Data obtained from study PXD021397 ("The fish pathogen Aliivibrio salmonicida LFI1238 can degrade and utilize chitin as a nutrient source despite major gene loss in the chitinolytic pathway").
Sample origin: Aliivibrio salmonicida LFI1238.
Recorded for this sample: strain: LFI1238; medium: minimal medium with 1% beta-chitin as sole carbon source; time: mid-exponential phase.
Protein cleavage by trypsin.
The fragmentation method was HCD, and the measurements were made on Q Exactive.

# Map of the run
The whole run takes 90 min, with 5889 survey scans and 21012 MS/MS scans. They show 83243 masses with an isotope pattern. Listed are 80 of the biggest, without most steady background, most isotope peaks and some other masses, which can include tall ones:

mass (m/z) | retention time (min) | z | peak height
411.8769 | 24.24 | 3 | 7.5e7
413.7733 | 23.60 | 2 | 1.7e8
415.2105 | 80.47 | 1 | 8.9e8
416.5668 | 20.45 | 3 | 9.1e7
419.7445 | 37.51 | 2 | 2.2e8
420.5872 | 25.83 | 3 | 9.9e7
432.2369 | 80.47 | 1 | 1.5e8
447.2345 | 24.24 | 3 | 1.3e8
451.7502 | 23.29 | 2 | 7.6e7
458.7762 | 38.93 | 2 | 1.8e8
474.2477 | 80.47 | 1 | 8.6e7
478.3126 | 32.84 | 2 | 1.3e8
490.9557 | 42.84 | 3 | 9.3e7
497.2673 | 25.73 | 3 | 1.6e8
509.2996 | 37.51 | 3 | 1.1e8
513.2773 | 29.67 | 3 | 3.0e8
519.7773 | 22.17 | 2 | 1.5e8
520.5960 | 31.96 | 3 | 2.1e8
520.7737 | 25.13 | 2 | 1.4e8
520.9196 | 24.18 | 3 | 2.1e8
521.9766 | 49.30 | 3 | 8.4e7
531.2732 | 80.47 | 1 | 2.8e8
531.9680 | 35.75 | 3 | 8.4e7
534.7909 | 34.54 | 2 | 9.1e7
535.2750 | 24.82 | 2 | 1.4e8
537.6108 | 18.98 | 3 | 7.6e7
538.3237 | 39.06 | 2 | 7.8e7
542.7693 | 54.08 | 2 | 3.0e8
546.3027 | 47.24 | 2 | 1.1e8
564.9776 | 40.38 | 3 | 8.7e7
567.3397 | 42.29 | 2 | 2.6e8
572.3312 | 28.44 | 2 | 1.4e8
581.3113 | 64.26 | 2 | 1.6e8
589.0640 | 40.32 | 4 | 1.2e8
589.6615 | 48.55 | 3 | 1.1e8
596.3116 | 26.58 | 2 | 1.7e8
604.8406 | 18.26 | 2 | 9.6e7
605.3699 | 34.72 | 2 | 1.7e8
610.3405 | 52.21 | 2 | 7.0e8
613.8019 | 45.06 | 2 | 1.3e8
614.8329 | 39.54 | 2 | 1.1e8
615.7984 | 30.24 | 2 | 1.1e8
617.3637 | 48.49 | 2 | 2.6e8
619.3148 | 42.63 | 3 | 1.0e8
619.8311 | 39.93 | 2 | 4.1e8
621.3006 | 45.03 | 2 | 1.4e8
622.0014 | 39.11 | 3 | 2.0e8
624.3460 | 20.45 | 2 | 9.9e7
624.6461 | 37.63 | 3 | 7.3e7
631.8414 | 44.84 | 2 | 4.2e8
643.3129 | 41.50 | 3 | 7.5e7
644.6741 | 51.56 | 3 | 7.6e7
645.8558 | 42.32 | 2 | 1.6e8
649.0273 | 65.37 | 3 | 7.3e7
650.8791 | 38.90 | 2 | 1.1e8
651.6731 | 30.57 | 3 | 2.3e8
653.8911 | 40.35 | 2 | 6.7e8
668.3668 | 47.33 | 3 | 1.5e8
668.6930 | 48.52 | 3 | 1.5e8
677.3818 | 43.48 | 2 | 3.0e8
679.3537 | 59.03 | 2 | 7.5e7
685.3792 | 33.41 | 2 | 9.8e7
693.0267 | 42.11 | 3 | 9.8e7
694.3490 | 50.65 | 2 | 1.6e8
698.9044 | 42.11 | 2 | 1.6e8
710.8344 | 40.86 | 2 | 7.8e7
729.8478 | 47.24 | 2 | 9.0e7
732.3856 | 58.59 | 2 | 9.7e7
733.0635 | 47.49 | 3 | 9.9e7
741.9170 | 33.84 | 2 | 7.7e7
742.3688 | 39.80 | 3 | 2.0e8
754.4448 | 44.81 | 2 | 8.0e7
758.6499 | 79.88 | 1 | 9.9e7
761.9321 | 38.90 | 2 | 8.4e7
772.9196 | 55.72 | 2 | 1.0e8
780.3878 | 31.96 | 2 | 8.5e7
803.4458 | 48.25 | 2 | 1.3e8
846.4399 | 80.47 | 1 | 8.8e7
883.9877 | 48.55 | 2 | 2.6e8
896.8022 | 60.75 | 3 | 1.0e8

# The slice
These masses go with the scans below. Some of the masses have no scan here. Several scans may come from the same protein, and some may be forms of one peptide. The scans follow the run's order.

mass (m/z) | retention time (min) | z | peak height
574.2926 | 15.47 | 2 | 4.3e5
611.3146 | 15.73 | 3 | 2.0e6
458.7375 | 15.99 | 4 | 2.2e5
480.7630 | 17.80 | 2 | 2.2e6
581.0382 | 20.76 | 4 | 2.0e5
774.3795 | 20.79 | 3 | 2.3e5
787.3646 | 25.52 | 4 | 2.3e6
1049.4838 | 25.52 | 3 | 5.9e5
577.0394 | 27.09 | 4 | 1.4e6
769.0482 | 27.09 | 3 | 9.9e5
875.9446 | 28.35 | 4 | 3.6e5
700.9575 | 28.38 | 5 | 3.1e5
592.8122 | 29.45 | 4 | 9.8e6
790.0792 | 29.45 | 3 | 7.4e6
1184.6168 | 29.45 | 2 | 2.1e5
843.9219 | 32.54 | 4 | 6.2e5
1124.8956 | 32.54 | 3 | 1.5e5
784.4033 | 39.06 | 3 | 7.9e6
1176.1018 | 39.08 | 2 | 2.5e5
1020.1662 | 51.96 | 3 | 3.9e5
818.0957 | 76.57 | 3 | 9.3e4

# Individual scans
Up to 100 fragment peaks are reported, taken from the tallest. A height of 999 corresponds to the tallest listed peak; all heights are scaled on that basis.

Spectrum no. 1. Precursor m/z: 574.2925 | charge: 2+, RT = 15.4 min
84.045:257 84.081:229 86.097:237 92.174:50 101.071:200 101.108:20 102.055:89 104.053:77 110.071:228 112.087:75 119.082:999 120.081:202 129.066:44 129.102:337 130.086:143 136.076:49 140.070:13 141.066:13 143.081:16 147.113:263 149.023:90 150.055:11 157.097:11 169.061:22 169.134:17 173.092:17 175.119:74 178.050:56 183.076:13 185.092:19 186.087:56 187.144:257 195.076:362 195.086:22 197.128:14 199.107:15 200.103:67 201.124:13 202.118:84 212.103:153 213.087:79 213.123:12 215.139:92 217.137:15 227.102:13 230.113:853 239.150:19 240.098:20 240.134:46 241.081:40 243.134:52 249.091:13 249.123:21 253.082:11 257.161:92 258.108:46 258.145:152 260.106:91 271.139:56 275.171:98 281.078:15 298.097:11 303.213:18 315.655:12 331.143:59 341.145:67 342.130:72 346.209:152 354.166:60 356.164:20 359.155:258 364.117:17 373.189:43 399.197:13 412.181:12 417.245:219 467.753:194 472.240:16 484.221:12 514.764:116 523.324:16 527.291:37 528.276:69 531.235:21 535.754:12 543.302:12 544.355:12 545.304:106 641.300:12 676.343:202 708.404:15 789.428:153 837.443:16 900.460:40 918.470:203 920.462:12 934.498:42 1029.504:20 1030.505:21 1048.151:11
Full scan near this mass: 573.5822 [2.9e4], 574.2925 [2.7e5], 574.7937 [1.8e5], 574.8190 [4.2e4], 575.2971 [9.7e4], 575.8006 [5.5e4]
ID: TQELMQAAQK [99%]
Ion assignments: 84.045 -> imm. E-H2O | 84.081 -> imm. K-NH3 | 86.097 -> imm. L/I | 101.071 -> imm. Q | 101.108 -> imm. K | 102.055 -> imm. E | 104.053 -> imm. M | 129.102 -> y1-H2O | 130.086 -> y1-NH3 | 143.081 -> internal AA | 147.113 -> y1 | 200.103 -> internal QA | 202.118 -> a2 | 212.103 -> b2-H2O | 213.087 -> b2-NH3 | 215.139 -> internal EL-CO | 230.113 -> b2 | 240.098 -> internal QE-H2O | 243.134 -> internal EL | 257.161 -> y2-H2O | 258.108 -> internal QE | 258.145 -> y2-NH3 | 260.106 -> internal MQ | 271.139 -> internal QAA | 275.171 -> y2 | 331.143 -> internal MQA | 341.145 -> b3-H2O | 342.130 -> b3-NH3 | 346.209 -> y3 | 359.155 -> b3 | 373.189 -> internal LMQ | 399.197 -> internal QAAQ | 417.245 -> y4 | 472.240 -> b4 | 514.764 -> y9-H2O++ | 528.276 -> y5-NH3 | 545.304 -> y5 | 676.343 -> y6 | 789.428 -> y7 | 900.460 -> y8-H2O | 918.470 -> y8 | 1029.504 -> y9-NH3 | 1030.505 -> y9-NH3 iso1

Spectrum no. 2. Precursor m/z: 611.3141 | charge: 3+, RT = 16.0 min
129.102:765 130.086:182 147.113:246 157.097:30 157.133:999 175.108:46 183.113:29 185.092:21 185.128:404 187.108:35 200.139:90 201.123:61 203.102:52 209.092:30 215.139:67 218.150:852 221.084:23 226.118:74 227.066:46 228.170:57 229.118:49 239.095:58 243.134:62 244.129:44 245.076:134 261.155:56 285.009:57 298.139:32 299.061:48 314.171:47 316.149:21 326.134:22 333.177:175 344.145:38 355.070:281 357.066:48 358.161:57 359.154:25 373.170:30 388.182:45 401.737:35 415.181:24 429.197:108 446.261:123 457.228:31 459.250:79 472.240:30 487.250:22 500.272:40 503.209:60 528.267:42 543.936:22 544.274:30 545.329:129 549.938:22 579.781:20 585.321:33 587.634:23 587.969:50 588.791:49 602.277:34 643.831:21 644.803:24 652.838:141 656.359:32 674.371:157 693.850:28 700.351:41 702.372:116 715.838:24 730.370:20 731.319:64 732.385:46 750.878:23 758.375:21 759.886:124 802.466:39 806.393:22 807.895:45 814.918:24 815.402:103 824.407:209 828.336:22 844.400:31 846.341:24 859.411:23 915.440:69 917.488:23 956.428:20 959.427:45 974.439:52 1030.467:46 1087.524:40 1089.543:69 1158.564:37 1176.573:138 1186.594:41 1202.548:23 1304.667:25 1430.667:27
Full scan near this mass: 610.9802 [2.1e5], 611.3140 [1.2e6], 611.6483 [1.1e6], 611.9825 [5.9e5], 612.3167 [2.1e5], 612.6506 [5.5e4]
ID: ALEDVKSGDDKEVIDAK [99%]
Ion assignments: 129.102 -> y1-H2O | 130.086 -> y1-NH3 | 147.113 -> y1 | 157.133 -> a2 | 185.128 -> b2 | 200.139 -> y2-H2O | 201.123 -> y2-NH3 | 215.139 -> internal LE-CO | 218.150 -> y2 | 227.066 -> internal ED-H2O | 228.170 -> internal VK | 229.118 -> internal EV | 243.134 -> internal LE | 244.129 -> internal DK | 245.076 -> internal ED | 314.171 -> b3 | 316.149 -> y3-NH3 | 326.134 -> internal EDV-H2O | 333.177 -> y3 | 344.145 -> internal EDV | 358.161 -> internal LED | 359.154 -> internal DDK | 373.170 -> internal DKE | 388.182 -> internal KSGD | 401.737 -> y7++ | 429.197 -> b4 | 446.261 -> y4 | 457.228 -> internal LEDV | 459.250 -> y8++ | 472.240 -> internal EDVK | 500.272 -> a5 | 528.267 -> b5 | 545.329 -> y5 | 549.938 -> y15+++ | 579.781 -> b11++ | 587.634 -> y16+++ | 588.791 -> y11++ | 643.831 -> y12-H2O++ | 652.838 -> y12++ | 656.359 -> b6 | 674.371 -> y6 | 702.372 -> y13++ | 750.878 -> y14-H2O++ | 759.886 -> y14++ | 802.466 -> y7 | 807.895 -> b15++ | 815.402 -> y15-H2O++ | 824.407 -> y15++ | 915.440 -> b9 | 917.488 -> y8 | 1030.467 -> b10 | 1089.543 -> y10 | 1158.564 -> b11 | 1176.573 -> y11 | 1304.667 -> y12

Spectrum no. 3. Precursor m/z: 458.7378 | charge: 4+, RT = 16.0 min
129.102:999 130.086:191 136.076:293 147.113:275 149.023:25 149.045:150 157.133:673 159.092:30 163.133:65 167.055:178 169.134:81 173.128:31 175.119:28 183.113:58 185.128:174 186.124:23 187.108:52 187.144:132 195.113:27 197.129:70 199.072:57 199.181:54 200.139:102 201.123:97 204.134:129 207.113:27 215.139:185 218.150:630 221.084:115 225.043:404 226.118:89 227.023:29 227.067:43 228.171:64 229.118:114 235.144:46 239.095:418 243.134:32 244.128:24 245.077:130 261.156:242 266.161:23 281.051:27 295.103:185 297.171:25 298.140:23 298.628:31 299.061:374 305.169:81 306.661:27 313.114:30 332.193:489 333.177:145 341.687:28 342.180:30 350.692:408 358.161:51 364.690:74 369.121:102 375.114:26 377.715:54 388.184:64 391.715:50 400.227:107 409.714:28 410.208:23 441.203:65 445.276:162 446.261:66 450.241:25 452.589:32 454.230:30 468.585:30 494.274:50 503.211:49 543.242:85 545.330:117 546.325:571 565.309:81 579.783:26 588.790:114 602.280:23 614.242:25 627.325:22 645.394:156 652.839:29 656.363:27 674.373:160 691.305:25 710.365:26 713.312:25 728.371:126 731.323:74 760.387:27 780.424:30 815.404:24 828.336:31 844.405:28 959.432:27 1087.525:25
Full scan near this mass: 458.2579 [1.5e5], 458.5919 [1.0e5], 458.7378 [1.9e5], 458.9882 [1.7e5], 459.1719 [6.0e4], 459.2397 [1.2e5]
The same neutral mass as scan 2, at another charge and at about the same time. Shared peaks include that scan's y1, y2, y3, y4, y5, y6, y11++ and y12++.
ID: ALEDVKSGDDKEVIDAK [99%]
Ion assignments: 129.102 -> y1-H2O | 130.086 -> y1-NH3 | 147.113 -> y1 | 157.133 -> a2 | 185.128 -> b2 | 200.139 -> y2-H2O | 201.123 -> y2-NH3 | 218.150 -> y2 | 333.177 -> y3 | 358.161 -> internal LED | 375.114 -> internal SGDD | 388.184 -> internal KSGD | 446.261 -> y4 | 450.241 -> y8-H2O++ | 454.230 -> parent-H2O++++ | 468.585 -> y13+++ | 545.330 -> y5 | 579.783 -> b11++ | 588.790 -> y11++ | 652.839 -> y12++ | 656.363 -> b6 | 674.373 -> y6 | 815.404 -> y15-H2O++
Probably co-isolated: HKVEAYVTIAGGK (3+), giving 204.134 -> y2 | 261.156 -> y3 | 266.161 -> b2 | 332.193 -> y4 | 445.276 -> y5 | 494.274 -> b4 | 546.325 -> y6 | 565.309 -> b5 | 645.394 -> y7 | 728.371 -> b6

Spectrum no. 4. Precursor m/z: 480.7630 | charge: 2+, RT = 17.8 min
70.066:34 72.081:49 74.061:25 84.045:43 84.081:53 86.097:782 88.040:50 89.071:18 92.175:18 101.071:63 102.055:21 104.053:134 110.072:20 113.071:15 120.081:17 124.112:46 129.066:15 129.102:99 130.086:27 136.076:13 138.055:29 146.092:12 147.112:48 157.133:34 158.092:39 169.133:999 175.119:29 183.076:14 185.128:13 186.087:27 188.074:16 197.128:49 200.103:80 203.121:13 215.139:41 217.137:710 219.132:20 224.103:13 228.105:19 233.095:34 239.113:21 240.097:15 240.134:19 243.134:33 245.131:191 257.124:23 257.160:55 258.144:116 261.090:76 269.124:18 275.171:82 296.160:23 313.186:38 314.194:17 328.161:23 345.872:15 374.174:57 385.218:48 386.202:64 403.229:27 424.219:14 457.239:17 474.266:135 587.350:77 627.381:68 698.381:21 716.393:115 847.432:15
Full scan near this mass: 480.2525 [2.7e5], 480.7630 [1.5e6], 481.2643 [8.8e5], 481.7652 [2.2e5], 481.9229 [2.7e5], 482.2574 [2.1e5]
ID: LMEIAQQK [99%]
Ion assignments: 84.045 -> imm. E-H2O | 84.081 -> imm. K-NH3 | 86.097 -> imm. L/I | 101.071 -> imm. Q | 102.055 -> imm. E | 104.053 -> imm. M | 129.102 -> y1-H2O | 130.086 -> y1-NH3 | 147.112 -> y1 | 157.133 -> internal IA-CO | 185.128 -> internal IA | 200.103 -> internal AQ | 215.139 -> internal EI-CO | 217.137 -> a2 | 233.095 -> internal ME-CO | 243.134 -> internal EI | 245.131 -> b2 | 257.124 -> internal QQ | 257.160 -> y2-H2O | 258.144 -> y2-NH3 | 261.090 -> internal ME | 275.171 -> y2 | 313.186 -> internal IAQ | 328.161 -> internal AQQ | 374.174 -> b3 | 385.218 -> y3-H2O | 386.202 -> y3-NH3 | 403.229 -> y3 | 424.219 -> y7++ | 457.239 -> y4-NH3 | 474.266 -> y4 | 587.350 -> y5 | 698.381 -> y6-H2O | 716.393 -> y6 | 847.432 -> y7

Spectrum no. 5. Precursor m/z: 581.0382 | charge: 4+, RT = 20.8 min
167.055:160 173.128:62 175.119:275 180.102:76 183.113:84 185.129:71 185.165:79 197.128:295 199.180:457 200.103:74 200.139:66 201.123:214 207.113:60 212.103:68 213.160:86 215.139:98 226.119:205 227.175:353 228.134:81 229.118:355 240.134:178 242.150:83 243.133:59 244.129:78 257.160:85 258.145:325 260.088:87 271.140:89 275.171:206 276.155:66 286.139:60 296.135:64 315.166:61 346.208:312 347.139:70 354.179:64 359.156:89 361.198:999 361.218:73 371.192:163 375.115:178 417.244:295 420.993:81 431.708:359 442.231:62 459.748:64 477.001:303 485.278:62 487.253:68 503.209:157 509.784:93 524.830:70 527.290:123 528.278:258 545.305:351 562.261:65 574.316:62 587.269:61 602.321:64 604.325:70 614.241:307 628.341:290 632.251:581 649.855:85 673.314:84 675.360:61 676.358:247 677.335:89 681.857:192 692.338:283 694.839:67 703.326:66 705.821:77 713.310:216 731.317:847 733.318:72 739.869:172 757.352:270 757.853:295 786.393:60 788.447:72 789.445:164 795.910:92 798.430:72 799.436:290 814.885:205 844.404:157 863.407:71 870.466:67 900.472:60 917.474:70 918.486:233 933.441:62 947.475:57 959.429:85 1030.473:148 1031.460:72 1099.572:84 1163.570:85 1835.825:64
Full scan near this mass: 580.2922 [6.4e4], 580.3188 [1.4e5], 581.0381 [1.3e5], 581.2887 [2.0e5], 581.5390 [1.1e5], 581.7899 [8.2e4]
Compared with scan 1, the neutral mass is about 1173.55 Da heavier. Recurring here: scan 1's y2, y3, y4 and y5.
ID: SGDDKEVIDAKTQELM[Oxidation]QAAQK [99%]
Ion assignments: 257.160 -> y2-H2O | 258.145 -> y2-NH3 | 260.088 -> b3 | 271.140 -> internal QAA | 275.171 -> y2 | 315.166 -> internal DAK | 346.208 -> y3 | 347.139 -> internal M[Oxidation]QA | 359.156 -> internal DDK | 371.192 -> internal QEL | 375.115 -> b4 | 417.244 -> y4 | 487.253 -> internal KTQE | 503.209 -> b5 | 528.278 -> y5-NH3 | 545.305 -> y5 | 614.241 -> b6-H2O | 628.341 -> y6-CH4SO | 632.251 -> b6 | 649.855 -> y12-CH4SO++ | 681.857 -> y12++ | 692.338 -> y6 | 703.326 -> a7 | 713.310 -> b7-H2O | 731.317 -> b7 | 795.910 -> y14++ | 844.404 -> b8 | 870.466 -> y8-CH4SO | 959.429 -> b9 | 1030.473 -> b10 | 1099.572 -> y10-CH4SO | 1163.570 -> y10

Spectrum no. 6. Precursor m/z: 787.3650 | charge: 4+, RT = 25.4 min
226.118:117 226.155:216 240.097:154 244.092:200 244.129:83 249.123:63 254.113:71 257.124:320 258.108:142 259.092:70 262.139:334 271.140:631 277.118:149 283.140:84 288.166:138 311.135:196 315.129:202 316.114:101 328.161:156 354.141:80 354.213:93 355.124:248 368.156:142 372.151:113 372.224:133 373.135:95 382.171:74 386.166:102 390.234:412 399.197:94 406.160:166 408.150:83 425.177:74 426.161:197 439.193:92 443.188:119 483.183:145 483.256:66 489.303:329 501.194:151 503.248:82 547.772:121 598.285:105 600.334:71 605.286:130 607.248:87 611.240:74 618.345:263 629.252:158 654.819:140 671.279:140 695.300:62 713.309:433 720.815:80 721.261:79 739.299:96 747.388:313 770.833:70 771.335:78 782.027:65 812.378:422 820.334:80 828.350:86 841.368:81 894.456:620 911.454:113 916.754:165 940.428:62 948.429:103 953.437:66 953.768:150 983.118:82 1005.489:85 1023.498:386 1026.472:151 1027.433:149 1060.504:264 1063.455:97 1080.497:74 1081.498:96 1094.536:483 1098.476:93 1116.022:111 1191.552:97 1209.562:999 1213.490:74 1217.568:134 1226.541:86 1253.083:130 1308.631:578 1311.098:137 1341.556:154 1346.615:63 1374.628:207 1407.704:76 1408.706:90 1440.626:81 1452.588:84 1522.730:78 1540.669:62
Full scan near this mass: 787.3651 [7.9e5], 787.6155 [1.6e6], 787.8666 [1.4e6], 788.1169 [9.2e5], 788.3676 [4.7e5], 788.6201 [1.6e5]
ID: AQAQGADAGEQPKQEDDVVDAEFEEVKDK [99%]
Ion assignments: 226.118 -> internal QP | 226.155 -> internal PK | 240.097 -> internal EQ-H2O | 244.092 -> internal GAD | 244.129 -> y2-H2O | 249.123 -> internal EF-CO | 254.113 -> b3-NH3 | 257.124 -> internal AQG | 258.108 -> internal EQ | 259.092 -> internal EE | 262.139 -> y2 | 271.140 -> b3 | 277.118 -> internal EF | 315.129 -> internal GEQ | 316.114 -> internal DAE | 328.161 -> internal QAQ | 354.213 -> internal QPK | 355.124 -> internal QED-H2O | 372.151 -> internal QGAD | 372.224 -> y3-H2O | 373.135 -> internal QED | 382.171 -> b4-NH3 | 386.166 -> internal AGEQ | 390.234 -> y3 | 399.197 -> b4 | 406.160 -> internal EFE | 439.193 -> b5-NH3 | 483.256 -> internal EQPK | 489.303 -> y4 | 503.248 -> y8-H2O++ | 547.772 -> y9++ | 598.285 -> internal PKQED | 600.334 -> y5-H2O | 605.286 -> y10++ | 618.345 -> y5 | 654.819 -> y11++ | 713.309 -> internal PKQEDD | 747.388 -> y6 | 894.456 -> y7 | 916.754 -> y25+++ | 983.118 -> y27+++ | 1005.489 -> y8-H2O | 1023.498 -> y8 | 1060.504 -> y18++ | 1094.536 -> y9 | 1116.022 -> y19-NH3++ | 1191.552 -> y10-H2O | 1209.562 -> y10 | 1217.568 -> y21++ | 1253.083 -> y22++ | 1308.631 -> y11 | 1374.628 -> y25++ | 1407.704 -> y12 | 1408.706 -> y12 iso1 | 1522.730 -> y13

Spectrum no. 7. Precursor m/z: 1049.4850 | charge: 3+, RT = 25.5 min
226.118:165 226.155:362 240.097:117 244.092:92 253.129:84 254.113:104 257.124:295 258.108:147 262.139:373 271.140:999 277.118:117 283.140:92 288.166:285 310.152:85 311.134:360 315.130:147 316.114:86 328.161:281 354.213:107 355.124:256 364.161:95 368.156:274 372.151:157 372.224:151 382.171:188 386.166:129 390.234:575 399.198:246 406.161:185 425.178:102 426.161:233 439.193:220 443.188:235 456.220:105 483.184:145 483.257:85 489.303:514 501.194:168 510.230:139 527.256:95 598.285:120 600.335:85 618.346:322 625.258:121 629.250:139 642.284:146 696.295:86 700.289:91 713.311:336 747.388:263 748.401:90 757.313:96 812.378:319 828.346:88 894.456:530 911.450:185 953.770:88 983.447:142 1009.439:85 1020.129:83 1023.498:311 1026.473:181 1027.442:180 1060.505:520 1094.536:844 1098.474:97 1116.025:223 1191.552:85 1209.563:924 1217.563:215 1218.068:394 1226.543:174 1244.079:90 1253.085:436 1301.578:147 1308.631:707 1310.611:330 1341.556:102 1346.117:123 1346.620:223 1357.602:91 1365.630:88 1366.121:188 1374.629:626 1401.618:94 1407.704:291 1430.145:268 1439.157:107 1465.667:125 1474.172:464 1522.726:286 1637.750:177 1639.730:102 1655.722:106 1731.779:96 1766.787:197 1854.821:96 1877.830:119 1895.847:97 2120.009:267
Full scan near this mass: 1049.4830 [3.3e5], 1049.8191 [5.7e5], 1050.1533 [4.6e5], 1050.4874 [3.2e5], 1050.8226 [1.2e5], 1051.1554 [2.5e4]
The same neutral mass as scan 6, at another charge and at about the same time. Shared peaks include scan 6's y10, y11, y12, y13, y18++, y21++, y22++ and y25++.
ID: AQAQGADAGEQPKQEDDVVDAEFEEVKDK [99%]
Ion assignments: 226.118 -> internal QP | 226.155 -> internal PK | 240.097 -> internal EQ-H2O | 244.092 -> internal GAD | 253.129 -> b3-H2O | 254.113 -> b3-NH3 | 257.124 -> internal AQG | 258.108 -> internal EQ | 262.139 -> y2 | 271.140 -> b3 | 277.118 -> internal EF | 315.130 -> internal GEQ | 316.114 -> internal DAE | 328.161 -> internal QAQ | 354.213 -> internal QPK | 372.151 -> internal QGAD | 372.224 -> y3-H2O | 382.171 -> b4-NH3 | 386.166 -> internal AGEQ | 390.234 -> y3 | 399.198 -> b4 | 406.161 -> internal EFE | 439.193 -> b5-NH3 | 456.220 -> b5 | 483.257 -> internal EQPK | 489.303 -> y4 | 510.230 -> b6-NH3 | 527.256 -> b6 | 598.285 -> internal PKQED | 600.335 -> y5-H2O | 618.346 -> y5 | 625.258 -> b7-NH3 | 642.284 -> b7 | 696.295 -> b8-NH3 | 713.311 -> internal PKQEDD | 747.388 -> y6 | 894.456 -> y7 | 1009.439 -> b11-H2O | 1023.498 -> y8 | 1027.442 -> b11 | 1060.505 -> y18++ | 1094.536 -> y9 | 1116.025 -> y19-NH3++ | 1191.552 -> y10-H2O | 1209.563 -> y10 | 1217.563 -> y21++ | 1218.068 -> y21++ iso1 | 1244.079 -> y22-H2O++ | 1253.085 -> y22++ | 1308.631 -> y11 | 1346.117 -> y24++ | 1346.620 -> y24++ iso1 | 1365.630 -> y25-H2O++ | 1366.121 -> y25-NH3++ | 1374.629 -> y25++ | 1407.704 -> y12 | 1430.145 -> y26-NH3++ | 1465.667 -> y27-NH3++ | 1474.172 -> y27++ | 1522.726 -> y13 | 1637.750 -> y14 | 1766.787 -> y15 | 1877.830 -> y16-NH3 | 2120.009 -> y18

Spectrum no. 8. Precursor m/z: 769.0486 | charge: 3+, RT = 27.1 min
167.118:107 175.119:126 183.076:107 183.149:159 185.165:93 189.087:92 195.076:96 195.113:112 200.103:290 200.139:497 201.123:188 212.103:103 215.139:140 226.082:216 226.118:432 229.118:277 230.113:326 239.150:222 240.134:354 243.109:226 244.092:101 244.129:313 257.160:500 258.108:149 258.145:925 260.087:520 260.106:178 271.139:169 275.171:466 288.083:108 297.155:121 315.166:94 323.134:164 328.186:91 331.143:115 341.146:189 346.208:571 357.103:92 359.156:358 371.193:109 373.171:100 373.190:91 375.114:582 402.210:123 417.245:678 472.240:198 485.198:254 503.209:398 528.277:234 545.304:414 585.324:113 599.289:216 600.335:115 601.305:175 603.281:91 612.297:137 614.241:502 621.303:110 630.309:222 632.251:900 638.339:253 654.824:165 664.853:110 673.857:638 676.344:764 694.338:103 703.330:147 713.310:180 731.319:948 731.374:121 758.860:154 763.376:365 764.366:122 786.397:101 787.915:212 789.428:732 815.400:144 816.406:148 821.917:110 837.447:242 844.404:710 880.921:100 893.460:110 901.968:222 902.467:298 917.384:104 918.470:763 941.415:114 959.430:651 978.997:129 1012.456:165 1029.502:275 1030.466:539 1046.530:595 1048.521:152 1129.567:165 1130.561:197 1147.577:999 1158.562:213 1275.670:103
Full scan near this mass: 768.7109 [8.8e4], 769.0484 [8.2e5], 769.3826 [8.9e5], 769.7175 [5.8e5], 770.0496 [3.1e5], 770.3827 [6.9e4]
Against scan 5, the neutral mass is about 16.00 Da lighter. Shared peaks include that scan's b7, b8, b9, b10, y2, y3, y4 and y5. Moved by the same mass, divided by the ion's charge: that scan's y6 to 676.344, y10 to 1147.577, y12++ to 673.857, y14++ to 787.915.
ID: SGDDKEVIDAKTQELMQAAQK [99%]
Ion assignments: 200.103 -> internal QA | 200.139 -> internal AK | 201.123 -> internal EV-CO | 212.103 -> internal TQ-H2O | 229.118 -> internal EV | 230.113 -> internal TQ | 244.129 -> internal DK | 257.160 -> y2-H2O | 258.108 -> internal QE | 258.145 -> y2-NH3 | 260.087 -> b3 | 260.106 -> internal MQ | 271.139 -> internal QAA | 275.171 -> y2 | 288.083 -> internal GDD | 315.166 -> internal DAK | 328.186 -> internal VID | 331.143 -> internal MQA | 346.208 -> y3 | 357.103 -> b4-H2O | 359.156 -> internal DDK | 371.193 -> internal QEL | 373.171 -> internal DKE | 373.190 -> internal LMQ | 375.114 -> b4 | 417.245 -> y4 | 472.240 -> internal DKEV | 485.198 -> b5-H2O | 503.209 -> b5 | 528.277 -> y5-NH3 | 545.304 -> y5 | 614.241 -> b6-H2O | 621.303 -> b12-H2O++ | 630.309 -> b12++ | 632.251 -> b6 | 638.339 -> y11++ | 664.853 -> y12-H2O++ | 673.857 -> y12++ | 676.344 -> y6 | 694.338 -> b13++ | 703.330 -> a7 | 713.310 -> b7-H2O | 731.319 -> b7 | 731.374 -> y13++ | 758.860 -> b14++ | 763.376 -> parent-NH3+++ | 787.915 -> y14++ | 789.428 -> y7 | 815.400 -> b15++ | 816.406 -> a8 | 837.447 -> y15++ | 844.404 -> b8 | 880.921 -> b16++ | 893.460 -> y16-NH3++ | 901.968 -> y16++ | 902.467 -> y16++ iso1 | 918.470 -> y8 | 941.415 -> b9-H2O | 959.430 -> b9 | 1012.456 -> b10-H2O | 1029.502 -> y9-NH3 | 1030.466 -> b10 | 1046.530 -> y9 | 1129.567 -> y10-H2O | 1130.561 -> a11 | 1147.577 -> y10 | 1158.562 -> b11 | 1275.670 -> y11

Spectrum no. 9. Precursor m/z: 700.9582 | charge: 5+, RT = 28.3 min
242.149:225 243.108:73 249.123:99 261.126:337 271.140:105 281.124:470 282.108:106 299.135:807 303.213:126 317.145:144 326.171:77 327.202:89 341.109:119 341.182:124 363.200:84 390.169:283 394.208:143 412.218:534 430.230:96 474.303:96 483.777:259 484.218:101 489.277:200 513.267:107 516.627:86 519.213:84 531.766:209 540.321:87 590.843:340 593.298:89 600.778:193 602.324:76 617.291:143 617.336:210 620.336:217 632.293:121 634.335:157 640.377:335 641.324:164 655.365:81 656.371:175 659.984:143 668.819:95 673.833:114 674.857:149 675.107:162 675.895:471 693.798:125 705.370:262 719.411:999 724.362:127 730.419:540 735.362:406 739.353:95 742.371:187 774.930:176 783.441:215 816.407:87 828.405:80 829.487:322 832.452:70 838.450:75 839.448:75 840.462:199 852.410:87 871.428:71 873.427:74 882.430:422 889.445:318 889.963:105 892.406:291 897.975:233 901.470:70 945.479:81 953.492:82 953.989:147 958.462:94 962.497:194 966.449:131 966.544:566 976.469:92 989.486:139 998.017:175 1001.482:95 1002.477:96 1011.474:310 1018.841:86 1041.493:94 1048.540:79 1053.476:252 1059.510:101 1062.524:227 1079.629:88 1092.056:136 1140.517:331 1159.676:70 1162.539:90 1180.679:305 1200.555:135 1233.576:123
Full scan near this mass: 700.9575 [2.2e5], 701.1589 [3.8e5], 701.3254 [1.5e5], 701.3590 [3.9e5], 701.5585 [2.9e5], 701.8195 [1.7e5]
ID: NTTIPTKADQTFSTAEDNQSAVTIHVLQGERK [99%]
Ion assignments: 242.149 -> internal LQ | 243.108 -> internal NQ | 249.123 -> internal TF | 299.135 -> b3-H2O | 303.213 -> y2 | 317.145 -> b3 | 327.202 -> internal PTK | 412.218 -> b4-H2O | 430.230 -> b4 | 483.777 -> y8++ | 489.277 -> y4 | 513.267 -> internal PTKAD | 540.321 -> y9++ | 590.843 -> y10++ | 617.336 -> y5 | 640.377 -> y11++ | 641.324 -> internal PTKADQ | 675.895 -> y12++ | 719.411 -> y13++ | 730.419 -> y6 | 774.930 -> y14-NH3++ | 783.441 -> y14++ | 829.487 -> y7 | 840.462 -> y15++ | 897.975 -> y16++ | 953.492 -> y17-H2O++ | 953.989 -> y17-NH3++ | 962.497 -> y17++ | 966.544 -> y8 | 998.017 -> y18++ | 1048.540 -> y19++ | 1079.629 -> y9 | 1092.056 -> y20++ | 1180.679 -> y10

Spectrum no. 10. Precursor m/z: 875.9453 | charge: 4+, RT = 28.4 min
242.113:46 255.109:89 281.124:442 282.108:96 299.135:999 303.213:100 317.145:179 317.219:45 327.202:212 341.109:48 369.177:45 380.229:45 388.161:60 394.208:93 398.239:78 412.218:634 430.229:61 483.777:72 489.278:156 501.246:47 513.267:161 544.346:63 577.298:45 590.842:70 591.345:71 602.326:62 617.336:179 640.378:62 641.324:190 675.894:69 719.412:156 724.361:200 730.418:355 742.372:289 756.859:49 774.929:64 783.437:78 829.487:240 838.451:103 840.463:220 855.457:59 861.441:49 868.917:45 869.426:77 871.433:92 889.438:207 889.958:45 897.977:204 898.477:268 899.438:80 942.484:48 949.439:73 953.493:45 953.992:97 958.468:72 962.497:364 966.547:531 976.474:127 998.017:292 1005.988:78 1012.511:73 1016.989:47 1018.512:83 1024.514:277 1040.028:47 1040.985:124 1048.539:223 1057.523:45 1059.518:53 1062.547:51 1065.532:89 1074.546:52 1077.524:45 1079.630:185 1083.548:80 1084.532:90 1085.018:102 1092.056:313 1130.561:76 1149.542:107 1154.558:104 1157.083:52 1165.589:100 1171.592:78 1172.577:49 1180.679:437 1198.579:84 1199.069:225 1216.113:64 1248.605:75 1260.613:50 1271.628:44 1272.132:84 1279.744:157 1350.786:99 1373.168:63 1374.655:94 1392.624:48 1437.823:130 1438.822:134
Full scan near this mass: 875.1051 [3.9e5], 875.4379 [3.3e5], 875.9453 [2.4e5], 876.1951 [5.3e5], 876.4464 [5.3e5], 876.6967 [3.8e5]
The same neutral mass as scan 9, in a different charge state and at about the same time. Recurring here: that scan's y13++, y14++, y15++, y16++, y17++, y18++, y19++ and y20++.
ID: NTTIPTKADQTFSTAEDNQSAVTIHVLQGERK [99%]
Ion assignments: 299.135 -> b3-H2O | 303.213 -> y2 | 317.145 -> b3 | 327.202 -> internal PTK | 398.239 -> internal PTKA | 412.218 -> b4-H2O | 430.229 -> b4 | 483.777 -> y8++ | 489.278 -> y4 | 513.267 -> internal PTKAD | 577.298 -> b11-H2O++ | 590.842 -> y10++ | 591.345 -> y10++ iso1 | 617.336 -> y5 | 640.378 -> y11++ | 641.324 -> internal PTKADQ | 675.894 -> y12++ | 719.412 -> y13++ | 730.418 -> y6 | 774.929 -> y14-NH3++ | 783.437 -> y14++ | 829.487 -> y7 | 840.463 -> y15++ | 897.977 -> y16++ | 898.477 -> y16++ iso1 | 942.484 -> b9 | 953.493 -> y17-H2O++ | 953.992 -> y17-NH3++ | 962.497 -> y17++ | 966.547 -> y8 | 998.017 -> y18++ | 1024.514 -> y28+++ | 1040.028 -> y19-NH3++ | 1048.539 -> y19++ | 1079.630 -> y9 | 1083.548 -> y20-NH3++ | 1092.056 -> y20++ | 1154.558 -> b11-NH3 | 1157.083 -> y21-NH3++ | 1165.589 -> y21++ | 1171.592 -> b11 | 1180.679 -> y10 | 1216.113 -> y22++ | 1271.628 -> y23-NH3++ | 1272.132 -> y23-NH3++ iso1 | 1279.744 -> y11 | 1350.786 -> y12 | 1373.168 -> y25++ | 1437.823 -> y13 | 1438.822 -> y13 iso1

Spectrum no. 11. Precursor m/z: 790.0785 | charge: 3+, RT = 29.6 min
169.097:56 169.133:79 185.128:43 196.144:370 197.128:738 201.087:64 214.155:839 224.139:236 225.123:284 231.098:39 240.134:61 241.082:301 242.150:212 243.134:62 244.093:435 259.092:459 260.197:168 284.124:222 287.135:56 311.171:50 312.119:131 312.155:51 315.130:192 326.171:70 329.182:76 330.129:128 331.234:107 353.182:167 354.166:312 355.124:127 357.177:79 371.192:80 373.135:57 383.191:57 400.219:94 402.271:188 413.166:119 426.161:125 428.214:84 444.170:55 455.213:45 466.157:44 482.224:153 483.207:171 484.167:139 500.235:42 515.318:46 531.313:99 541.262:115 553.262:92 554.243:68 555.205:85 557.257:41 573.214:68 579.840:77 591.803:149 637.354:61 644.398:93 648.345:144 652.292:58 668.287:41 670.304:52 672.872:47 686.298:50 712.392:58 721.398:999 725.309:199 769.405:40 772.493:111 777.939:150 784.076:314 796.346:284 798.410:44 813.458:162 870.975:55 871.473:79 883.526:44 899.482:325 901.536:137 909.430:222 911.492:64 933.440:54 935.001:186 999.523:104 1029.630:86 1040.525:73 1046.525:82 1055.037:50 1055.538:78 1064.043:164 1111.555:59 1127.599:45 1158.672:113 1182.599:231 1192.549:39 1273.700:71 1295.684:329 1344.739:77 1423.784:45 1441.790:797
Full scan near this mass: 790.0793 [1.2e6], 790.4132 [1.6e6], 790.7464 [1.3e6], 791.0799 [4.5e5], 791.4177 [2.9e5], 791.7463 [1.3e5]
ID: QIEEAGDALPADEKEKIEAAIK [99%]
Ion assignments: 169.097 -> internal PA | 185.128 -> internal AL | 201.087 -> internal EA | 214.155 -> a2 | 224.139 -> b2-H2O | 225.123 -> b2-NH3 | 231.098 -> internal EE-CO | 241.082 -> internal EE-H2O | 242.150 -> b2 | 243.134 -> internal IE | 244.093 -> internal AGD | 259.092 -> internal EE | 260.197 -> y2 | 284.124 -> internal PAD | 312.119 -> internal EEA-H2O | 315.130 -> internal AGDA | 330.129 -> internal EEA | 331.234 -> y3 | 353.182 -> b3-H2O | 354.166 -> b3-NH3 | 357.177 -> internal GDAL | 371.192 -> b3 | 373.135 -> internal EAGD | 402.271 -> y4 | 413.166 -> internal PADE | 482.224 -> b4-H2O | 483.207 -> b4-NH3 | 500.235 -> b4 | 515.318 -> y9++ | 531.313 -> y5 | 541.262 -> internal PADEK | 553.262 -> b5-H2O | 554.243 -> b5-NH3 | 579.840 -> y10++ | 637.354 -> y11++ | 644.398 -> y6 | 670.304 -> internal PADEKE | 672.872 -> y12++ | 712.392 -> y13-H2O++ | 721.398 -> y13++ | 725.309 -> b7-H2O | 772.493 -> y7 | 777.939 -> y14++ | 784.076 -> parent-H2O+++ | 796.346 -> b8-H2O | 813.458 -> y15++ | 870.975 -> y16++ | 871.473 -> y16++ iso1 | 883.526 -> y8-H2O | 899.482 -> y17++ | 901.536 -> y8 | 909.430 -> b9-H2O | 935.001 -> y18++ | 999.523 -> y19++ | 1029.630 -> y9 | 1055.538 -> y20-NH3++ | 1064.043 -> y20++ | 1111.555 -> b21++ | 1158.672 -> y10 | 1192.549 -> b12-H2O | 1273.700 -> y11 | 1344.739 -> y12 | 1423.784 -> y13-H2O | 1441.790 -> y13

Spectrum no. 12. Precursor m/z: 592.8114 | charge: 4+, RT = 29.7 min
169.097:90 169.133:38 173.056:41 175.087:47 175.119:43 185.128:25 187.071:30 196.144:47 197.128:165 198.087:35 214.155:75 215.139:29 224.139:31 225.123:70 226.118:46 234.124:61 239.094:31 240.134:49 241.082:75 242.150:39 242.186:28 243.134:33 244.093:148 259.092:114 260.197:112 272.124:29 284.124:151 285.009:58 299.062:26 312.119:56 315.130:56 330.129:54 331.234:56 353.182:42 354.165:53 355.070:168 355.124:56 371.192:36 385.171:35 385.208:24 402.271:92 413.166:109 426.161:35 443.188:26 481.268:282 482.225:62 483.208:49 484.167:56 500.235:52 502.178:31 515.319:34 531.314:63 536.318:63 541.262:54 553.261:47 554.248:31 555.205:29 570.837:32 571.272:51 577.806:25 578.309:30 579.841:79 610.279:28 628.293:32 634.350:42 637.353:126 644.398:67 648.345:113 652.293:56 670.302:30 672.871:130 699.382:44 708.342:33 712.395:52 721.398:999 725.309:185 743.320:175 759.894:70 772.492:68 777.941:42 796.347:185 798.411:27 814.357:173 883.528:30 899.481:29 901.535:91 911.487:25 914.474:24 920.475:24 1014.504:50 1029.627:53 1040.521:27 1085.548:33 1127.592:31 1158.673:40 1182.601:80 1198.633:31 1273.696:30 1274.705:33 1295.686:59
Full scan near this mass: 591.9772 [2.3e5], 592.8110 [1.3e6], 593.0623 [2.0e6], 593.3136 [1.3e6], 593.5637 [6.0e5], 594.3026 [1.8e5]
Same neutral mass as scan 11, at another charge and at about the same time. Recurring here: that scan's y10, y10++, y11, y11++, y12++, y13++, y14++ and y17++.
ID: QIEEAGDALPADEKEKIEAAIK [99%]
Ion assignments: 169.097 -> internal PA | 173.056 -> internal GD | 185.128 -> internal AL | 187.071 -> internal DA | 214.155 -> a2 | 215.139 -> internal IE-CO | 224.139 -> b2-H2O | 225.123 -> b2-NH3 | 241.082 -> internal EE-H2O | 242.150 -> b2 | 242.186 -> y2-H2O | 243.134 -> internal IE | 244.093 -> internal AGD | 259.092 -> internal EE | 260.197 -> y2 | 272.124 -> internal EAA | 284.124 -> internal PAD | 312.119 -> internal EEA-H2O | 315.130 -> internal AGDA | 330.129 -> internal EEA | 331.234 -> y3 | 353.182 -> b3-H2O | 354.165 -> b3-NH3 | 371.192 -> b3 | 385.208 -> internal IEAA | 402.271 -> y4 | 413.166 -> internal PADE | 481.268 -> y13+++ | 482.225 -> b4-H2O | 483.208 -> b4-NH3 | 500.235 -> b4 | 515.319 -> y9++ | 531.314 -> y5 | 541.262 -> internal PADEK | 553.261 -> b5-H2O | 554.248 -> b5-NH3 | 570.837 -> y10-H2O++ | 571.272 -> b5 | 579.841 -> y10++ | 610.279 -> b6-H2O | 628.293 -> b6 | 637.353 -> y11++ | 644.398 -> y6 | 670.302 -> internal PADEKE | 672.871 -> y12++ | 712.395 -> y13-H2O++ | 721.398 -> y13++ | 725.309 -> b7-H2O | 743.320 -> b7 | 772.492 -> y7 | 777.941 -> y14++ | 796.347 -> b8-H2O | 814.357 -> b8 | 883.528 -> y8-H2O | 899.481 -> y17++ | 901.535 -> y8 | 1029.627 -> y9 | 1158.673 -> y10 | 1273.696 -> y11 | 1274.705 -> y11 iso1

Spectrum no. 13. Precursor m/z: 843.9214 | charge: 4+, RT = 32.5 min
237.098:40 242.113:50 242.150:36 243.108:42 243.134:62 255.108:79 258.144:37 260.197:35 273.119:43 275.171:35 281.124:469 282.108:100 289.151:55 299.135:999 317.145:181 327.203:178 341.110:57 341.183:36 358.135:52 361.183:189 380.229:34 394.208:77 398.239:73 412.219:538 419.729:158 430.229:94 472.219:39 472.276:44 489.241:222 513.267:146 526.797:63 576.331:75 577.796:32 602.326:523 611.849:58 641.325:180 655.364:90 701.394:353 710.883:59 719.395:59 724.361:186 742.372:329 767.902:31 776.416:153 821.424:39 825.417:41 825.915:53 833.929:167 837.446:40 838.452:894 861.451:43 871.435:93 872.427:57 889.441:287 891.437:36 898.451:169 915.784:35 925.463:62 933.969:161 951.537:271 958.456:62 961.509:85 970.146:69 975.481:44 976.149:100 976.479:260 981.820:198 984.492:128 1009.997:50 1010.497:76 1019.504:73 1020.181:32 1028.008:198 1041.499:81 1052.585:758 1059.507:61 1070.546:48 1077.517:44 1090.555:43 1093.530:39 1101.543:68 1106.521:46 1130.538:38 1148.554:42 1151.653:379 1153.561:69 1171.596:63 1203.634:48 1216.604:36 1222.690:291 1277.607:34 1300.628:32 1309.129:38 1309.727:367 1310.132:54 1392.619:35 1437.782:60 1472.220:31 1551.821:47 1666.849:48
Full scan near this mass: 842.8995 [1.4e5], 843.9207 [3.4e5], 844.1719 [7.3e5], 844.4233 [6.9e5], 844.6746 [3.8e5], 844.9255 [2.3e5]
Relative to scan 10, the neutral mass is about 128.10 Da lighter. Recurring here: that scan's b3, b4 and b11. Shifted by that mass: scan 10's y4 to 361.183 (y3 here), y5 to 489.241 (y4 here), y6 to 602.326 (y5 here), y7 to 701.394 (y6 here), y8 to 838.452 (y7 here).
ID: NTTIPTKADQTFSTAEDNQSAVTIHVLQGER [99%]
Ion assignments: 242.150 -> internal LQ | 243.108 -> internal NQ | 258.144 -> internal SAV | 289.151 -> a3 | 299.135 -> b3-H2O | 317.145 -> b3 | 327.203 -> internal PTK | 358.135 -> internal DNQ | 361.183 -> y3 | 398.239 -> internal PTKA | 412.219 -> b4-H2O | 419.729 -> y7++ | 430.229 -> b4 | 472.219 -> y4-NH3 | 489.241 -> y4 | 513.267 -> internal PTKAD | 526.797 -> y9++ | 576.331 -> y10++ | 602.326 -> y5 | 611.849 -> y11++ | 641.325 -> internal PTKADQ | 655.364 -> y12++ | 701.394 -> y6 | 710.883 -> y13-NH3++ | 719.395 -> y13++ | 767.902 -> y14-NH3++ | 776.416 -> y14++ | 821.424 -> y7-NH3 | 825.417 -> y15-NH3++ | 825.915 -> y15-NH3++ iso1 | 833.929 -> y15++ | 838.452 -> y7 | 889.441 -> y16-H2O++ | 891.437 -> b25+++ | 898.451 -> y16++ | 915.784 -> y25+++ | 925.463 -> b9-NH3 | 933.969 -> y17++ | 951.537 -> y8 | 975.481 -> y18-H2O++ | 981.820 -> y27+++ | 984.492 -> y18++ | 1028.008 -> y19++ | 1052.585 -> y9 | 1070.546 -> b10 | 1101.543 -> y20++ | 1151.653 -> y10 | 1171.596 -> b11 | 1222.690 -> y11 | 1309.129 -> y24++ | 1309.727 -> y12 | 1437.782 -> y13 | 1472.220 -> y27++ | 1551.821 -> y14 | 1666.849 -> y15

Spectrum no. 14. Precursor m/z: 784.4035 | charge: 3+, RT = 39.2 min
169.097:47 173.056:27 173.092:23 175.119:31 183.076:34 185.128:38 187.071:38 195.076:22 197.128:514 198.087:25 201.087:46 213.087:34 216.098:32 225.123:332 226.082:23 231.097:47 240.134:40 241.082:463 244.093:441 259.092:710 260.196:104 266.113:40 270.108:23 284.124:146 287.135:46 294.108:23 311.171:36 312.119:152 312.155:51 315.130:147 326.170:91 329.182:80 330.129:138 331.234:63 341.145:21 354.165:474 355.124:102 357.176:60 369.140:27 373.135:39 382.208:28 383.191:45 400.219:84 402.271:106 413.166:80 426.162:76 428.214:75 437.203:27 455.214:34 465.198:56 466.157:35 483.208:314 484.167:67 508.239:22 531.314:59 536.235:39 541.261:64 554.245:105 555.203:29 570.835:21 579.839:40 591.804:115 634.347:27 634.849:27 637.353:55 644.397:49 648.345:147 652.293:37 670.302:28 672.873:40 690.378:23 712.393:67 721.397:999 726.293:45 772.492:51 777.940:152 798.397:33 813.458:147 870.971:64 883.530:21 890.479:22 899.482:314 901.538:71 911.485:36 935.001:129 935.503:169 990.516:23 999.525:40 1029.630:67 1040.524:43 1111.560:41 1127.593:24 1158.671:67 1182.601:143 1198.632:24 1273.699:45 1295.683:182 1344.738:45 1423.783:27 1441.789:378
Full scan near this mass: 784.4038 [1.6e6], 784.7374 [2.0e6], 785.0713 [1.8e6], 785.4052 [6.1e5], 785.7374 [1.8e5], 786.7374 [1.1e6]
Compared with scan 11, this peptide measures about 17.02 Da lighter. The peaks in common include that scan's y13, y13++, y14++, y15++, y16++, y17++, y18++ and y19++. Moved by the same mass: that scan's b2 to 225.123, b3 to 354.165, b4 to 483.208.
ID: [Gln->pyro-Glu]-QIEEAGDALPADEKEKIEAAIK [99%]
Ion assignments: 169.097 -> internal PA | 173.056 -> internal GD | 173.092 -> internal EA-CO | 183.076 -> internal EA-H2O | 185.128 -> internal AL | 187.071 -> internal DA | 197.128 -> a2 | 201.087 -> internal EA | 225.123 -> b2 | 231.097 -> internal EE-CO | 241.082 -> internal EE-H2O | 244.093 -> internal AGD | 259.092 -> internal EE | 260.196 -> y2 | 284.124 -> internal PAD | 312.119 -> internal EEA-H2O | 315.130 -> internal AGDA | 326.170 -> a3 | 330.129 -> internal EEA | 331.234 -> y3 | 354.165 -> b3 | 357.176 -> internal GDAL | 373.135 -> internal EAGD | 402.271 -> y4 | 413.166 -> internal PADE | 455.214 -> a4 | 465.198 -> b4-H2O | 483.208 -> b4 | 531.314 -> y5 | 536.235 -> b5-H2O | 541.261 -> internal PADEK | 554.245 -> b5 | 570.835 -> y10-H2O++ | 579.839 -> y10++ | 637.353 -> y11++ | 644.397 -> y6 | 670.302 -> internal PADEKE | 672.873 -> y12++ | 712.393 -> y13-H2O++ | 721.397 -> y13++ | 726.293 -> b7 | 772.492 -> y7 | 777.940 -> y14++ | 813.458 -> y15++ | 870.971 -> y16++ | 883.530 -> y8-H2O | 890.479 -> y17-H2O++ | 899.482 -> y17++ | 901.538 -> y8 | 935.001 -> y18++ | 935.503 -> y18++ iso1 | 990.516 -> y19-H2O++ | 999.525 -> y19++ | 1029.630 -> y9 | 1158.671 -> y10 | 1273.699 -> y11 | 1344.738 -> y12 | 1423.783 -> y13-H2O | 1441.789 -> y13

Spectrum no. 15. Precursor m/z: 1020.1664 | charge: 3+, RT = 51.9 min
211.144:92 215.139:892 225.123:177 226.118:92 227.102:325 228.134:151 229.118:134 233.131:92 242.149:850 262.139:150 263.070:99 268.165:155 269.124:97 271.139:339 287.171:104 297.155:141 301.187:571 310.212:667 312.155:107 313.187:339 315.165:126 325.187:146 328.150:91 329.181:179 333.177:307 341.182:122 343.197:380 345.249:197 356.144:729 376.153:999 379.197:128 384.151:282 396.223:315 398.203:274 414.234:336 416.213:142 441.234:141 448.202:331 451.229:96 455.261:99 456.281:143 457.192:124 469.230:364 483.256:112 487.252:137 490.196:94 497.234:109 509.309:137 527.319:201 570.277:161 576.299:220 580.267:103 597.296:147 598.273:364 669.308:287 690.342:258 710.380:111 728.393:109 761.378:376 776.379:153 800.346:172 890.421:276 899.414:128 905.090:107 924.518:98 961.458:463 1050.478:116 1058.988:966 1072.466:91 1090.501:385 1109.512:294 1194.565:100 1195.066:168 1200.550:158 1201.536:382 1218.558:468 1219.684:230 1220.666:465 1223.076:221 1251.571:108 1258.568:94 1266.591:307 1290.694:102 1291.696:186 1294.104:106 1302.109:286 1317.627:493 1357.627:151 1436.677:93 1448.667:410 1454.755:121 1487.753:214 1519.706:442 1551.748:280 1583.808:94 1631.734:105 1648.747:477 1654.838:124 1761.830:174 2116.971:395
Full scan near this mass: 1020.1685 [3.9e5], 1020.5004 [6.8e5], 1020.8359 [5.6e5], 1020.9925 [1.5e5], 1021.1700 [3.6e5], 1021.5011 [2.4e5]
ID: ITIQASGGLTPEEIEAMVQEAEANKDADK [99%]
Ion assignments: 215.139 -> b2 | 227.102 -> internal PE | 228.134 -> internal VQ | 242.149 -> internal IQ | 262.139 -> y2 | 310.212 -> b3-H2O | 313.187 -> internal IQA | 315.165 -> y3-H2O | 325.187 -> internal TIQ-H2O | 328.150 -> internal TPE | 329.181 -> internal GGLT | 333.177 -> y3 | 343.197 -> internal TIQ | 356.144 -> internal PEE | 414.234 -> internal TIQA | 441.234 -> internal LTPE | 448.202 -> y4 | 456.281 -> b4 | 457.192 -> internal TPEE | 469.230 -> internal PEEI | 509.309 -> b5-H2O | 527.319 -> b5 | 576.299 -> y5 | 598.273 -> internal PEEIE | 669.308 -> internal PEEIEA | 690.342 -> y6 | 710.380 -> b8-H2O | 728.393 -> b8 | 761.378 -> y7 | 890.421 -> y8 | 924.518 -> b10-H2O | 961.458 -> y9 | 1050.478 -> y19-NH3++ | 1058.988 -> y19++ | 1090.501 -> y10 | 1109.512 -> y20++ | 1194.565 -> y22++ | 1195.066 -> y22++ iso1 | 1200.550 -> y11-H2O | 1201.536 -> y11-NH3 | 1218.558 -> y11 | 1223.076 -> y23++ | 1266.591 -> y24++ | 1302.109 -> y25++ | 1317.627 -> y12 | 1357.627 -> y26-NH3++ | 1448.667 -> y13 | 1519.706 -> y14 | 1631.734 -> y15-NH3 | 1648.747 -> y15 | 1761.830 -> y16 | 2116.971 -> y19

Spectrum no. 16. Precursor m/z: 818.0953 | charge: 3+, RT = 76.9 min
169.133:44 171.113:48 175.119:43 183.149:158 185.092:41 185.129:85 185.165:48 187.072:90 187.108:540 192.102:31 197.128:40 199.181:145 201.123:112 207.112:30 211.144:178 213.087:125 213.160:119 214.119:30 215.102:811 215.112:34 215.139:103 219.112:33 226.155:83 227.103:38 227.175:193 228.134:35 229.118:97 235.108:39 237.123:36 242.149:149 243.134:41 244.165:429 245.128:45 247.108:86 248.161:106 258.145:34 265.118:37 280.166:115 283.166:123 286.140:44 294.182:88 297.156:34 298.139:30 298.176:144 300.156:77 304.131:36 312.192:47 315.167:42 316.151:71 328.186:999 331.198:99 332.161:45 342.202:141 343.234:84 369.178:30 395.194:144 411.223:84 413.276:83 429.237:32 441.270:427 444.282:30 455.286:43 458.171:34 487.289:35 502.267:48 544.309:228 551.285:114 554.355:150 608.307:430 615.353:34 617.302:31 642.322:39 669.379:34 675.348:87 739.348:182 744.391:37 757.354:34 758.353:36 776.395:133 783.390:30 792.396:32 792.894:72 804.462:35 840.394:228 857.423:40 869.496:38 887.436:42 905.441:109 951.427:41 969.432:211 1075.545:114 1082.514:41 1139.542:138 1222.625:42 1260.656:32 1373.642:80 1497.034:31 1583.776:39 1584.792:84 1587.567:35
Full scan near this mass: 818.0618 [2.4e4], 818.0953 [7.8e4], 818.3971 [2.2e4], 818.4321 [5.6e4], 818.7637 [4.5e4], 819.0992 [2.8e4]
ID: DVLLLDVTPLSFGIETMGGVM[Oxidation]TK [99%]
Ion assignments: 171.113 -> internal GI | 183.149 -> internal PL-CO | 185.165 -> internal VL-CO | 187.108 -> a2 | 199.181 -> internal LL-CO | 201.123 -> internal VT | 207.112 -> internal SF-CO | 211.144 -> internal PL | 213.160 -> internal VL | 214.119 -> internal GGV | 215.102 -> b2 | 215.139 -> internal IE-CO | 227.175 -> internal LL | 229.118 -> internal LD | 235.108 -> internal SF | 243.134 -> internal IE | 248.161 -> y2 | 280.166 -> internal VTP-H2O | 294.182 -> internal TPL-H2O | 298.139 -> internal DVT-H2O | 298.176 -> internal VTP | 300.156 -> internal GIE | 304.131 -> internal GVM[Oxidation] | 312.192 -> internal TPL | 316.151 -> internal DVT | 328.186 -> b3 | 331.198 -> y3-CH4SO | 342.202 -> internal LLD | 395.194 -> y3 | 413.276 -> a4 | 429.237 -> internal LDVT | 441.270 -> b4 | 455.286 -> internal LLLD | 487.289 -> y5-CH4SO | 502.267 -> internal PLSFG | 544.309 -> y6-CH4SO | 551.285 -> y5 | 554.355 -> b5 | 608.307 -> y6 | 615.353 -> internal PLSFGI | 669.379 -> b6 | 675.348 -> y7-CH4SO | 739.348 -> y7 | 776.395 -> y8-CH4SO | 783.390 -> y15-H2O++ | 792.396 -> y15++ | 840.394 -> y8 | 869.496 -> b8 | 905.441 -> y9-CH4SO | 951.427 -> y9-H2O | 969.432 -> y9 | 1075.545 -> y11-CH4SO | 1082.514 -> y10 | 1139.542 -> y11 | 1373.642 -> y13 | 1583.776 -> y15

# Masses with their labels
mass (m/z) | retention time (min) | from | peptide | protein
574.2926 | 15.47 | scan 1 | TQELMQAAQK | dnaK
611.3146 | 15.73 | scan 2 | ALEDVKSGDDKEVIDAK | dnaK
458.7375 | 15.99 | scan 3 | ALEDVKSGDDKEVIDAK | dnaK
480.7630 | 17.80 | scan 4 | LMEIAQQK | dnaK
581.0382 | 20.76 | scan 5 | SGDDKEVIDAKTQELM[Oxidation]QAAQK | dnaK
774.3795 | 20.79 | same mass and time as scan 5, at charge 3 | SGDDKEVIDAKTQELM[Oxidation]QAAQK | dnaK
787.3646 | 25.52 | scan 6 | AQAQGADAGEQPKQEDDVVDAEFEEVKDK | dnaK
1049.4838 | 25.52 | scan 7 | AQAQGADAGEQPKQEDDVVDAEFEEVKDK | dnaK
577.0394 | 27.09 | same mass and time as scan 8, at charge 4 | SGDDKEVIDAKTQELMQAAQK | dnaK
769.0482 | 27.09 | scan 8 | SGDDKEVIDAKTQELMQAAQK | dnaK
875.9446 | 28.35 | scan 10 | NTTIPTKADQTFSTAEDNQSAVTIHVLQGERK | dnaK
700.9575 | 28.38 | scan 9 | NTTIPTKADQTFSTAEDNQSAVTIHVLQGERK | dnaK
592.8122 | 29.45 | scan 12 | QIEEAGDALPADEKEKIEAAIK | dnaK
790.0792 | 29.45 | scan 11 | QIEEAGDALPADEKEKIEAAIK | dnaK
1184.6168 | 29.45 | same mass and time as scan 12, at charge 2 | QIEEAGDALPADEKEKIEAAIK | dnaK
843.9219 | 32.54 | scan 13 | NTTIPTKADQTFSTAEDNQSAVTIHVLQGER | dnaK
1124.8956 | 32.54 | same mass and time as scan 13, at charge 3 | NTTIPTKADQTFSTAEDNQSAVTIHVLQGER | dnaK
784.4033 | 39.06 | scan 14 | [Gln->pyro-Glu]-QIEEAGDALPADEKEKIEAAIK | dnaK
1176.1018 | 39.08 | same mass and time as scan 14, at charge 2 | [Gln->pyro-Glu]-QIEEAGDALPADEKEKIEAAIK | dnaK
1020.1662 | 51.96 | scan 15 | ITIQASGGLTPEEIEAMVQEAEANKDADK | dnaK
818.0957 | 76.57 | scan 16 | DVLLLDVTPLSFGIETMGGVM[Oxidation]TK | dnaK

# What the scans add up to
- Scans 1, 2, 3, 4, 5, 6, 7, 8, 9, 10, 11, 12, 13, 14, 15 and 16: 10 peptides of Chaperone protein DnaK (dnaK, B6EKA1). These scans cover residues 387-409, 414-445, 498-526 and 548-633 of its 633 residues.